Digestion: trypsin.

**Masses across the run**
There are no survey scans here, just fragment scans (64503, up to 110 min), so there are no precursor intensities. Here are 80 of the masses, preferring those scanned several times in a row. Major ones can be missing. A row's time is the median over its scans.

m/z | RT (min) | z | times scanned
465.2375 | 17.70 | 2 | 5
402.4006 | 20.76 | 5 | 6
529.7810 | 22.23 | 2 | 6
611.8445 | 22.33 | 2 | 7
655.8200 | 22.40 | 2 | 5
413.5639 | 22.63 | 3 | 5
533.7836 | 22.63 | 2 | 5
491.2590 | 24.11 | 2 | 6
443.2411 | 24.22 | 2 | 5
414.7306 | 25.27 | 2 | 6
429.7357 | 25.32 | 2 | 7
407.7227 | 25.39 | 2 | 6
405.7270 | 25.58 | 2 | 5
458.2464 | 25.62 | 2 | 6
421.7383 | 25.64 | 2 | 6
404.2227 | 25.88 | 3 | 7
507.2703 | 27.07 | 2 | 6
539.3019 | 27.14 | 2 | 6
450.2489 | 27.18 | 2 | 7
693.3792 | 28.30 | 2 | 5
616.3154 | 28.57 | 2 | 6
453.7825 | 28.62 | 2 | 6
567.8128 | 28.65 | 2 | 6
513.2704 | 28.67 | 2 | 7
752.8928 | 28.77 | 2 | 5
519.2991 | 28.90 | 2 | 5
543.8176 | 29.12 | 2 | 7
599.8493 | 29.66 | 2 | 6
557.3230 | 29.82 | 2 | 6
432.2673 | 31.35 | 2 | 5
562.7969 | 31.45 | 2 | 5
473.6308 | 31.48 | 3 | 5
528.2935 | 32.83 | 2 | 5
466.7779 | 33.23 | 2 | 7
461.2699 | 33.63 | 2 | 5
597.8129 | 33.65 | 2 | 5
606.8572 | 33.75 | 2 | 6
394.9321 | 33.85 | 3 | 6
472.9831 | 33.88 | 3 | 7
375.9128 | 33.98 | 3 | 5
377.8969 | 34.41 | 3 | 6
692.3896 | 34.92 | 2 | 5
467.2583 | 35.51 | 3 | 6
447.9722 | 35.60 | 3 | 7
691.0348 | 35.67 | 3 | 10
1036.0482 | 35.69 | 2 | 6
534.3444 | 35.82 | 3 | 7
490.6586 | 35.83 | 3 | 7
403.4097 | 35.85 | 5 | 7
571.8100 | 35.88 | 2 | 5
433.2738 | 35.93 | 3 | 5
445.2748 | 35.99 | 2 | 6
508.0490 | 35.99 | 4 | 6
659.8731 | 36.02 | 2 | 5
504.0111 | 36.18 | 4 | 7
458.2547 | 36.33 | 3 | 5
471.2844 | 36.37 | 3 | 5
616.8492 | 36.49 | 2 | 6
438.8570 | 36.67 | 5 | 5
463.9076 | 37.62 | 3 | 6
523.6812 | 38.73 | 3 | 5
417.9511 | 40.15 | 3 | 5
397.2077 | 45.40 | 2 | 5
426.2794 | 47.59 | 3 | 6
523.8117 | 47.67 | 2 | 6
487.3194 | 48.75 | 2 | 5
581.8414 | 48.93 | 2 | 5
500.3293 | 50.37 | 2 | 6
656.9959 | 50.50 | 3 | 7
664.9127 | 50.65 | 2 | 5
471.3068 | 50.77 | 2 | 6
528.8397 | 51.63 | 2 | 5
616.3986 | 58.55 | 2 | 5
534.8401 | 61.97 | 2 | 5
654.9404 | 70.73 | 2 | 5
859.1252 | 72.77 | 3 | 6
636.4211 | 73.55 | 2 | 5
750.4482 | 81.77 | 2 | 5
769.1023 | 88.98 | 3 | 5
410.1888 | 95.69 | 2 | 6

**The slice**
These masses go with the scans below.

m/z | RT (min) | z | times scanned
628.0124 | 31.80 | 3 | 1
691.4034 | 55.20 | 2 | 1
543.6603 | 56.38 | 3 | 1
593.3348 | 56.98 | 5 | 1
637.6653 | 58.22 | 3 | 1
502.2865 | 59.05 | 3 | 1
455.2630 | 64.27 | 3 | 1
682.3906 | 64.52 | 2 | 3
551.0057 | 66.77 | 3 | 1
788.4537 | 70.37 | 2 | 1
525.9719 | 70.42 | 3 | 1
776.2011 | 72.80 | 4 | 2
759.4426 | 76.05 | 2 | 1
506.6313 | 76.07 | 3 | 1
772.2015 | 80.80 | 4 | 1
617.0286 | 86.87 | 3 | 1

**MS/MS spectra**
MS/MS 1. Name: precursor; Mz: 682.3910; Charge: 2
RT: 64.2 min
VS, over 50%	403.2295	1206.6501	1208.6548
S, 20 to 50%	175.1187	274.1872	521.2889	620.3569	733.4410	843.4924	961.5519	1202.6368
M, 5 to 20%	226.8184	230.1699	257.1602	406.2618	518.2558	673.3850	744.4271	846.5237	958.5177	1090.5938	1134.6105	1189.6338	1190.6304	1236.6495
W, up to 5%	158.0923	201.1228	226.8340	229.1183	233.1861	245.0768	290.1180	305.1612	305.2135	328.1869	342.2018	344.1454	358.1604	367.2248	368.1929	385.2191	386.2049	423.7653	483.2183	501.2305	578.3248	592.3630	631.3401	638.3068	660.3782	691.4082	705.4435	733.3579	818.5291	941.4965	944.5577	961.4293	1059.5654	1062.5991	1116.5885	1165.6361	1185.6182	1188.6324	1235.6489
Labelled peaks: 175.1187 y1, 274.1872 y2, 403.2295 y3, 518.2558 y4, 631.3401 y5, 744.4271 y6, 843.4924 y7, 958.5177 y8, 406.2618 b1, 521.2889 b2, 620.3569 b3, 733.4410 b4, 846.5237 b5, 961.5519 b6, 1090.5938 b7, 158.0923 y1-NH3, 257.1602 y2-NH3, 385.2191 y3-H2O, 386.2049 y3-NH3, 501.2305 y4-NH3, 941.4965 y8-NH3, 592.3630 a3, 705.4435 a4, 818.5291 a5, 1062.5991 a7, 673.3850 precursor-H2O^2, 201.1228 int. ID-CO, 229.1183 int. ID, 245.0768 int. DE, 328.1869 int. DVL, 342.2018 int. LID, 344.1454 int. DEV, 358.1604 int. IDE, 305.2135 whole tag
Peptide: (+304.21)-TDVLIDEVR (almost certain)

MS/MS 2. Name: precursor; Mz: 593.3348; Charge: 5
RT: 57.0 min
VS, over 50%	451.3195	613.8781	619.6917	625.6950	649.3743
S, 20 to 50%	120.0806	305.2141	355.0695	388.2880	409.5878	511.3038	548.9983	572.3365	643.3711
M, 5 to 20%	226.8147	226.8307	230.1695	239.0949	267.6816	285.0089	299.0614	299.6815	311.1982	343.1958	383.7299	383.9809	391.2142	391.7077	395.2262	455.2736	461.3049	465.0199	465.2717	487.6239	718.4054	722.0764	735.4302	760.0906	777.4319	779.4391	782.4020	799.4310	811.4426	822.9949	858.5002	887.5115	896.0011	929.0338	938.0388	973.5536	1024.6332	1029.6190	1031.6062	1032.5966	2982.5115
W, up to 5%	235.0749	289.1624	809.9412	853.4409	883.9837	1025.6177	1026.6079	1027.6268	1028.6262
Labelled peaks: 451.3195 y1, 299.6815 y2^2, 343.1958 y3^2, 799.4310 y4, 613.8781 b5^2, 409.5878 b5^3, 455.2736 b6^3, 487.6239 b7^3, 511.3038 b8^3, 822.9949 b9^2, 548.9983 b9^3, 887.5115 b10^2, 938.0388 b11^2, 625.6950 b11^3, 973.5536 b12^2, 649.3743 b12^3, 722.0764 b14^3, 760.0906 b15^3, 267.6816 y2-CH4SO^2, 311.1982 y3-CH4SO^2, 735.4302 y4-CH4SO, 782.4020 y4-NH3, 391.2142 y4-H2O^2, 391.7077 y4-NH3^2, 853.4409 y5-NH3, 929.0338 b11-H2O^2, 235.0749 int. SM(+15.99), 120.0806 immonium F, 305.2141 whole tag
Peptide: (+304.21)-RAFK(+304.21)DHPAIETAFANSM(+15.99)K(+304.21) (almost certain)

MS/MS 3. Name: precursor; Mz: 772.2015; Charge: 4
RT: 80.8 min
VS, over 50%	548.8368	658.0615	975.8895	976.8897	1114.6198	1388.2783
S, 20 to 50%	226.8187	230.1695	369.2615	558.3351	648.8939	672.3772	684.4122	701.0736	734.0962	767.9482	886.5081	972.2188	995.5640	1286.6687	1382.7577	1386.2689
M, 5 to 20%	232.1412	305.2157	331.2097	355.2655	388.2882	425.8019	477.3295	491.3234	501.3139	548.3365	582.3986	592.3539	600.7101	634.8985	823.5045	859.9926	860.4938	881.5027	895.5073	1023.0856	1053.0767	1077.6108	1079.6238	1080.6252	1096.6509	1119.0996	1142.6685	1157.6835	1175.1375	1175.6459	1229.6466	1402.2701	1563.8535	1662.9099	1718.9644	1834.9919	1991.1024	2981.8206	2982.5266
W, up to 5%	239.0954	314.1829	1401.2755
Labelled peaks: 232.1412 y2, 331.2097 y3, 501.3139 y5, 558.3351 y6, 672.3772 y7, 886.5081 y9, 1114.6198 y11, 1229.6466 y12, 1286.6687 y13, 1718.9644 y14, 859.9926 y14^2, 895.5073 y15^2, 995.5640 y17^2, 1053.0767 y18^2, 1175.1375 y20^2, 369.2615 b1^2, 425.8019 b2^2, 491.3234 b3^2, 548.8368 b4^2, 592.3539 b5^2, 648.8939 b6^2, 684.4122 b7^2, 600.7101 b8^3, 658.0615 b10^3, 701.0736 b11^3, 734.0962 b12^3, 881.5027 b17^3, 314.1829 y3-NH3, 767.9482 precursor-NH3^4, 305.2157 whole tag, 860.4938 y14^2 13C, 1175.6459 y20^2 13C
Peptide: (+304.21)-K(+304.21)LMDSIAK(+304.21)GDEVLTNGGLVGR (almost certain)

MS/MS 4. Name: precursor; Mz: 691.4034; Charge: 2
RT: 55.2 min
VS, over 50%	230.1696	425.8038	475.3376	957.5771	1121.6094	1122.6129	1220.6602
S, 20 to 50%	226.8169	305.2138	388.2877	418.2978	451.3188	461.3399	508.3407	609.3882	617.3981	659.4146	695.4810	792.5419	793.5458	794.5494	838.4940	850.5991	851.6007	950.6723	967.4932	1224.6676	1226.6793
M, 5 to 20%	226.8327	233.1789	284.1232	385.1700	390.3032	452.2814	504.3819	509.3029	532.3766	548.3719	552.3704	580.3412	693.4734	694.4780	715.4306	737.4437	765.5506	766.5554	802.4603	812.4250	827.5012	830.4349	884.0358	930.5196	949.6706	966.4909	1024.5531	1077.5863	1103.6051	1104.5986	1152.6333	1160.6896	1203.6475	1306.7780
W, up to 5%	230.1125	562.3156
Labelled peaks: 451.3188 y1, 552.3704 y2, 715.4306 y3, 802.4603 y4, 930.5196 y6, 452.2814 b1, 509.3029 b2, 580.3412 b3, 830.4349 b5, 812.4250 b5-H2O, 305.2138 whole tag
Peptide: (+304.21)-FGASYTK(+304.21) (highly likely)
Looks chimeric with: (+304.21)-LK(+304.21)VPGETQTGK(+304.21) (3+), giving 508.3407 y2, 609.3882 y3, 737.4437 y4, 838.4940 y5, 850.5991 b2, 949.6706 b3, 1024.5531 y7, 1121.6094 y8

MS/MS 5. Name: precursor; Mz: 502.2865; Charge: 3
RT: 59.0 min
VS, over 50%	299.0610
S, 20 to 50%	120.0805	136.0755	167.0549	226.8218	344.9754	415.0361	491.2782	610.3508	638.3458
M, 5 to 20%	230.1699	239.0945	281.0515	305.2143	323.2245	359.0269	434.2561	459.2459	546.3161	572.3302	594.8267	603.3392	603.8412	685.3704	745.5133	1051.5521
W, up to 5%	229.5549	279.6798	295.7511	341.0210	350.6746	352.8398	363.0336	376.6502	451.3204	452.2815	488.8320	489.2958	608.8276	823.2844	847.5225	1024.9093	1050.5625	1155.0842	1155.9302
Labelled peaks: no assignments
Peptide: unknown

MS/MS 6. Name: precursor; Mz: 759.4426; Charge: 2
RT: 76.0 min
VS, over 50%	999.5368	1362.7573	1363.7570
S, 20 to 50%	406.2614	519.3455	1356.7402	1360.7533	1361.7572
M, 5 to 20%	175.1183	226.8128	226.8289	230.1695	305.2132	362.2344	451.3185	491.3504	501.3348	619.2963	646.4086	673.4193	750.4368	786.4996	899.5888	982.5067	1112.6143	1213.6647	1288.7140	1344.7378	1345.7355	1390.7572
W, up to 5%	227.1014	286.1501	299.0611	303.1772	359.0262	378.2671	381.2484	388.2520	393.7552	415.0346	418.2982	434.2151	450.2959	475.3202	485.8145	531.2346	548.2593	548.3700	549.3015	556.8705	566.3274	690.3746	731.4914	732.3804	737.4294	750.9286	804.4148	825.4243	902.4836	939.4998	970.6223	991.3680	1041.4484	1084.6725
Labelled peaks: 175.1183 y1, 303.1772 y2, 434.2151 y3, 548.2593 y4, 619.2963 y5, 732.3804 y6, 902.4836 y8, 999.5368 y9, 1112.6143 y10, 406.2614 b1, 519.3455 b2, 673.4193 b4, 786.4996 b5, 899.5888 b6, 970.6223 b7, 1084.6725 b8, 286.1501 y2-NH3, 531.2346 y4-NH3, 982.5067 y9-NH3, 501.3348 b2-H2O, 378.2671 a1, 491.3504 a2, 750.4368 precursor-H2O^2, 750.9286 precursor-NH3^2, 381.2484 int. IPGL, 566.3274 int. PGLIAN, 305.2132 whole tag
Peptide: (+304.21)-TIPGLIANMQR (almost certain)

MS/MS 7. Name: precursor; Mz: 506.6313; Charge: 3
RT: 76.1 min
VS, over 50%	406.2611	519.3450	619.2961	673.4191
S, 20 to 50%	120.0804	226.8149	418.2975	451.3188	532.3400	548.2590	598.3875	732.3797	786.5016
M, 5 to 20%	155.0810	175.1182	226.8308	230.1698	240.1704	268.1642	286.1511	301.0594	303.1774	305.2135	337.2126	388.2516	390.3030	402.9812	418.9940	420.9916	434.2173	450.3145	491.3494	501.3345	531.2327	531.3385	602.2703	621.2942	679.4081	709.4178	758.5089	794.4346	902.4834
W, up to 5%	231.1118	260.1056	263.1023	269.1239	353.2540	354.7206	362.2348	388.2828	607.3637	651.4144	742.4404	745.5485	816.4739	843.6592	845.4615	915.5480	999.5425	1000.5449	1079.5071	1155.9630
Same neutral mass as scan 6, in a different charge state and at about the same time. The peaks in common include scan 6's y1, y2, y3, y4, y5, y6, y8 and y9.
Labelled peaks: 175.1182 y1, 303.1774 y2, 434.2173 y3, 548.2590 y4, 619.2961 y5, 732.3797 y6, 845.4615 y7, 902.4834 y8, 999.5425 y9, 406.2611 b1, 519.3450 b2, 673.4191 b4, 786.5016 b5, 286.1511 y2-NH3, 531.2327 y4-NH3, 602.2703 y5-NH3, 501.3345 b2-H2O, 598.3875 b3-H2O, 491.3494 a2, 758.5089 a5, 155.0810 int. PG, 260.1056 int. MQ, 268.1642 int. IPG, 305.2135 whole tag
Peptide: (+304.21)-TIPGLIANMQR (almost certain)

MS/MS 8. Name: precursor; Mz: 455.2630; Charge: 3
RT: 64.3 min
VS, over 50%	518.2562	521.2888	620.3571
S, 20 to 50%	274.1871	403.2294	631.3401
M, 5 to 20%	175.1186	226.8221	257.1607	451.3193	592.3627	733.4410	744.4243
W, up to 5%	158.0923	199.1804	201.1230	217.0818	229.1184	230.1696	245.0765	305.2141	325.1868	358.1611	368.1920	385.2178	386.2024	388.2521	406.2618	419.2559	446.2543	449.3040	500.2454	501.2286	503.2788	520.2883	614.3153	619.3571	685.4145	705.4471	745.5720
Same neutral mass as scan 1, at another charge and at about the same time. Shared peaks include that scan's b3, b4, y1, y2, y3, y4, y5 and y6.
Labelled peaks: 175.1186 y1, 274.1871 y2, 403.2294 y3, 518.2562 y4, 631.3401 y5, 744.4243 y6, 406.2618 b1, 521.2888 b2, 620.3571 b3, 733.4410 b4, 158.0923 y1-NH3, 257.1607 y2-NH3, 385.2178 y3-H2O, 386.2024 y3-NH3, 500.2454 y4-H2O, 501.2286 y4-NH3, 614.3153 y5-NH3, 503.2788 b2-H2O, 592.3627 a3, 705.4471 a4, 201.1230 int. ID-CO, 217.0818 int. DE-CO, 229.1184 int. ID, 245.0765 int. DE, 358.1611 int. IDE, 305.2141 whole tag
Peptide: (+304.21)-TDVLIDEVR (almost certain)

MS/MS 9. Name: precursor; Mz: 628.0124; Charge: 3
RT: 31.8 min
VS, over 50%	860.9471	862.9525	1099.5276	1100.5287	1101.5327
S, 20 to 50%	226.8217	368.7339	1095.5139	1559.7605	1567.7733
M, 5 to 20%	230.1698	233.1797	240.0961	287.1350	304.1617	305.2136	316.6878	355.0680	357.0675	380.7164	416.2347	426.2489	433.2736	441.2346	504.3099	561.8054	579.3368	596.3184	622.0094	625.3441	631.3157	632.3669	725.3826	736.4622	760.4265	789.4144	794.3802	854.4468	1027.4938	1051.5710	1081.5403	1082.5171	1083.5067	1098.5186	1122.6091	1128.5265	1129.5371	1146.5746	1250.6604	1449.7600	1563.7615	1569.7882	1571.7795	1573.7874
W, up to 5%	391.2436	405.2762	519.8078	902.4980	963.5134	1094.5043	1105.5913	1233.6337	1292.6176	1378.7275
Labelled peaks: 304.1617 y2, 736.4622 y3, 368.7339 y3^2, 426.2489 y4^2, 1051.5710 y6, 1122.6091 y7, 561.8054 y7^2, 1250.6604 y8, 1378.7275 y9, 1449.7600 y10, 725.3826 y10^2, 433.2736 b1, 504.3099 b2, 632.3669 b3, 760.4265 b4, 902.4980 b6, 1146.5746 b8, 287.1350 y2-NH3, 963.5134 y5-NH3, 1105.5913 y7-NH3, 1233.6337 y8-NH3, 1129.5371 b8-NH3, 405.2762 a1, 622.0094 precursor-H2O^3, 305.2136 whole tag
Peptide: (+304.21)-QAQQAAEDK(+304.21)ER (almost certain)

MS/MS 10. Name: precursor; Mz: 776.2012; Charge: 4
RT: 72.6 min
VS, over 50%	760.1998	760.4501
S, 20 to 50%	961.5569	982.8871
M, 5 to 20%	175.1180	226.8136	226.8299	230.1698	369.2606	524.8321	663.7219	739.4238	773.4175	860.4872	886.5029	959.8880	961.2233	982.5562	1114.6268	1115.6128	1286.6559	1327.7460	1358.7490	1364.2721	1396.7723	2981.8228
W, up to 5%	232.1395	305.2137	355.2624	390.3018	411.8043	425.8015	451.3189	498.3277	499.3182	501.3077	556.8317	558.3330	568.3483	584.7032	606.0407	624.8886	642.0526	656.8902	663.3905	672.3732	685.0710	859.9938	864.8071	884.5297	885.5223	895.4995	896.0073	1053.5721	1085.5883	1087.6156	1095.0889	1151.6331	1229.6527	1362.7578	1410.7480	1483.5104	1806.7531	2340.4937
Compared with scan 3, this peptide measures about 16.00 Da heavier. Recurring here: that scan's y6, y7, y9, y11, y12, y13, y14^2 and y15^2. Shifted by that mass, divided by the ion's charge: that scan's b3^2 to 499.3182, b4^2 to 556.8317, b6^2 to 656.8902, b8^3 to 606.0407, b10^3 to 663.3905.
Labelled peaks: 175.1180 y1, 232.1395 y2, 501.3077 y5, 558.3330 y6, 672.3732 y7, 773.4175 y8, 886.5029 y9, 1114.6268 y11, 1229.6527 y12, 1286.6559 y13, 859.9938 y14^2, 895.4995 y15^2, 369.2606 b1^2, 425.8015 b2^2, 499.3182 b3^2, 556.8317 b4^2, 656.8902 b6^2, 606.0407 b8^3, 663.3905 b10^3, 739.4238 b12^3, 760.1998 precursor-CH4SO^4, 305.2137 whole tag, 663.7219 b10^3 13C, 760.4501 precursor-CH4SO^4 13C, 896.0073 y15^2 13C
Peptide: (+304.21)-K(+304.21)LM(+15.99)DSIAK(+304.21)GDEVLTNGGLVGR (almost certain)

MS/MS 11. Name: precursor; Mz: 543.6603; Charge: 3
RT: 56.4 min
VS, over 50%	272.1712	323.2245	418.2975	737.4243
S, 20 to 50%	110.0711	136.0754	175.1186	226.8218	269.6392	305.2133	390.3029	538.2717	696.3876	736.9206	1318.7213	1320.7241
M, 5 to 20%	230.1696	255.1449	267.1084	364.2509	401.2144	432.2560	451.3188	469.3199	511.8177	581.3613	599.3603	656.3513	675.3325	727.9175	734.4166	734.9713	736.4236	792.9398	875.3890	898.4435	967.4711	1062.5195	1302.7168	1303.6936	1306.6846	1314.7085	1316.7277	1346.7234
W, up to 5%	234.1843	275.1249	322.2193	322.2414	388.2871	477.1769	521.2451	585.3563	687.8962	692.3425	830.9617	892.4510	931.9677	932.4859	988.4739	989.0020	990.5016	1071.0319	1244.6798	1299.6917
Labelled peaks: 175.1186 y1, 432.2560 y4, 692.3425 y6, 892.4510 y8, 469.3199 b3^2, 599.3603 b5^2, 305.2133 whole tag
Peptide: (+304.21)-K(+304.21)SIMELSGR (highly likely)

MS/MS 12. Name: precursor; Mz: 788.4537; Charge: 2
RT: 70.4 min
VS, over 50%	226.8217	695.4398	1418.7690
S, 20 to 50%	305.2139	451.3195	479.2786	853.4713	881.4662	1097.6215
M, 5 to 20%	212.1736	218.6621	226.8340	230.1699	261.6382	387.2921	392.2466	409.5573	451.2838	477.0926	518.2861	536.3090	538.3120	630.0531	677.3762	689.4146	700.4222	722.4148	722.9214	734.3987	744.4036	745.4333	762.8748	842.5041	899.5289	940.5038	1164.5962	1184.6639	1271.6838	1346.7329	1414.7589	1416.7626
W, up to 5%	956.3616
Labelled peaks: 451.3195 y1, 695.4398 y3, 842.5041 y4, 899.5289 y5, 1097.6215 y7, 1184.6639 y8, 392.2466 b1, 479.2786 b2, 677.3762 b4, 734.3987 b5, 881.4662 b6, 451.2838 a2, 853.4713 a6, 305.2139 whole tag
Peptide: (+304.21)-SSPTGFPFK(+304.21) (almost certain)

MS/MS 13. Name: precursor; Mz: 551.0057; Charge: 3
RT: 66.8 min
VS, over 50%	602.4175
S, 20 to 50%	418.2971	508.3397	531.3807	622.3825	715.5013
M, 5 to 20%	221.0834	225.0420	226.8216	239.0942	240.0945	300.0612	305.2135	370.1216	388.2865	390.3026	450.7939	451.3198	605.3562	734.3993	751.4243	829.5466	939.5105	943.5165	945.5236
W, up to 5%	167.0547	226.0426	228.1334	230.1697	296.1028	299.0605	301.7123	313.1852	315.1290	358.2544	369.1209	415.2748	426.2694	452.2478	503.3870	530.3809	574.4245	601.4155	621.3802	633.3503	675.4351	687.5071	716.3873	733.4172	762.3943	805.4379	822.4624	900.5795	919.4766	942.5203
Labelled peaks: 451.3198 y1, 508.3397 y2, 622.3825 y3, 751.4243 y4, 822.4624 y5, 418.2971 b1, 531.3807 b2, 602.4175 b3, 715.5013 b4, 829.5466 b5, 900.5795 b6, 605.3562 y3-NH3, 733.4172 y4-H2O, 734.3993 y4-NH3, 805.4379 y5-NH3, 919.4766 y6-NH3, 390.3026 a1, 503.3870 a2, 574.4245 a3, 687.5071 a4, 228.1334 int. IN, 315.1290 int. NAE, 305.2135 whole tag
Peptide: (+304.21)-LIAINAENGK(+304.21) (almost certain)

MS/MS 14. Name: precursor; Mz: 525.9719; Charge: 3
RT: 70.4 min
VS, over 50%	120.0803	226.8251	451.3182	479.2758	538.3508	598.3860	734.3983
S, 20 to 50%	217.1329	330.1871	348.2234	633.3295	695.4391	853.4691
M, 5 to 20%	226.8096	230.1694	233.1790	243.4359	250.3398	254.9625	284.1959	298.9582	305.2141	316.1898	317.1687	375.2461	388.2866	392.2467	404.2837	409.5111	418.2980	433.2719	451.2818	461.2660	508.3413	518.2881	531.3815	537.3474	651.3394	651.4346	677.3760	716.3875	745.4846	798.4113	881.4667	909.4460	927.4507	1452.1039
The same neutral mass as scan 12, at another charge and at about the same time. Shared peaks include that scan's b1, b2, b4, b5, b6, y1 and y3.
Labelled peaks: 451.3182 y1, 598.3860 y2, 695.4391 y3, 348.2234 y3^2, 392.2467 b1, 479.2758 b2, 677.3760 b4, 734.3983 b5, 881.4667 b6, 461.2660 b2-H2O, 716.3875 b5-H2O, 451.2818 a2, 853.4691 a6, 120.0803 immonium F, 305.2141 whole tag
Peptide: (+304.21)-SSPTGFPFK(+304.21) (almost certain)

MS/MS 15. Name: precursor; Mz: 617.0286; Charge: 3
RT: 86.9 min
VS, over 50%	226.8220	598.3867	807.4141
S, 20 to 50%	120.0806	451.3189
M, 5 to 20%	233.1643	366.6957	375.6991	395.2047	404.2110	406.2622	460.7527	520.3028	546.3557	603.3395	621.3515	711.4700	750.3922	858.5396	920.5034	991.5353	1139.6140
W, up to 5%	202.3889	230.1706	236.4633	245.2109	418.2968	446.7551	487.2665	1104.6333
Labelled peaks: 451.3189 y1, 598.3867 y2, 711.4700 y3, 858.5396 y4, 406.2622 b1, 520.3028 b2, 621.3515 b3, 750.3922 b4, 807.4141 b5, 920.5034 b6, 991.5353 b7, 603.3395 b3-H2O, 120.0806 immonium F
Peptide: (+304.21)-TNTEGIAFLFK(+304.21) (almost certain)

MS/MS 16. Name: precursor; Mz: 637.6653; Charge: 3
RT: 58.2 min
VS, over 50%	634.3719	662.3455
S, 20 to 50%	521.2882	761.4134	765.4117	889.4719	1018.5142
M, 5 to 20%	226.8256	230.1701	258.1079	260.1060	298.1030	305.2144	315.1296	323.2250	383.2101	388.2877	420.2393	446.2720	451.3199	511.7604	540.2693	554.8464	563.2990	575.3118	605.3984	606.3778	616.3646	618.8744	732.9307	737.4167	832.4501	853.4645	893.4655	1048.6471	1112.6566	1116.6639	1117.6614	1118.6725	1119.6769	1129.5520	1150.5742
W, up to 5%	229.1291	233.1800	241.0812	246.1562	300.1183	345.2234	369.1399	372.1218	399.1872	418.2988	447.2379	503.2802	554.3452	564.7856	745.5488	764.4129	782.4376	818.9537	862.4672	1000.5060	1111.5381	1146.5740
Labelled peaks: 246.1562 y2, 345.2234 y3, 446.2720 y4, 575.3118 y5, 662.3455 y6, 761.4134 y7, 832.4501 y8, 889.4719 y9, 1018.5142 y10, 1146.5740 y11, 420.2393 b1, 521.2882 b2, 634.3719 b3, 765.4117 b4, 893.4655 b5, 1150.5742 b8, 229.1291 y2-NH3, 1000.5060 y10-H2O, 1129.5520 y11-NH3, 564.7856 y11-H2O^2, 503.2802 b2-H2O, 616.3646 b3-H2O, 606.3778 a3, 737.4167 a4, 258.1079 int. QE, 260.1060 int. MQ, 315.1296 int. QEG, 305.2144 whole tag
Peptide: (+304.21)-DTLMQEGAVSETVAR (almost certain)

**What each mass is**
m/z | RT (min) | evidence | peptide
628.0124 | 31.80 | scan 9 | (+304.21)-QAQQAAEDK(+304.21)ER
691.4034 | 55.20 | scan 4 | (+304.21)-FGASYTK(+304.21)
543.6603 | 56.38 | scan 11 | (+304.21)-K(+304.21)SIMELSGR
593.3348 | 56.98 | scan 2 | (+304.21)-RAFK(+304.21)DHPAIETAFANSM(+15.99)K(+304.21)
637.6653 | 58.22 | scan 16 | (+304.21)-DTLMQEGAVSETVAR
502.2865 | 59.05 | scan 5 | no label
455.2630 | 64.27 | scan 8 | (+304.21)-TDVLIDEVR
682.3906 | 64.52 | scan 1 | (+304.21)-TDVLIDEVR
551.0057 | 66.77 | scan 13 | (+304.21)-LIAINAENGK(+304.21)
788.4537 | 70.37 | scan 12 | (+304.21)-SSPTGFPFK(+304.21)
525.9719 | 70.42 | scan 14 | (+304.21)-SSPTGFPFK(+304.21)
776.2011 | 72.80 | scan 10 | (+304.21)-K(+304.21)LM(+15.99)DSIAK(+304.21)GDEVLTNGGLVGR
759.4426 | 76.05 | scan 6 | (+304.21)-TIPGLIANMQR
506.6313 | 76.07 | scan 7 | (+304.21)-TIPGLIANMQR
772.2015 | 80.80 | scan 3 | (+304.21)-K(+304.21)LMDSIAK(+304.21)GDEVLTNGGLVGR
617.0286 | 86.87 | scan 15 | (+304.21)-TNTEGIAFLFK(+304.21)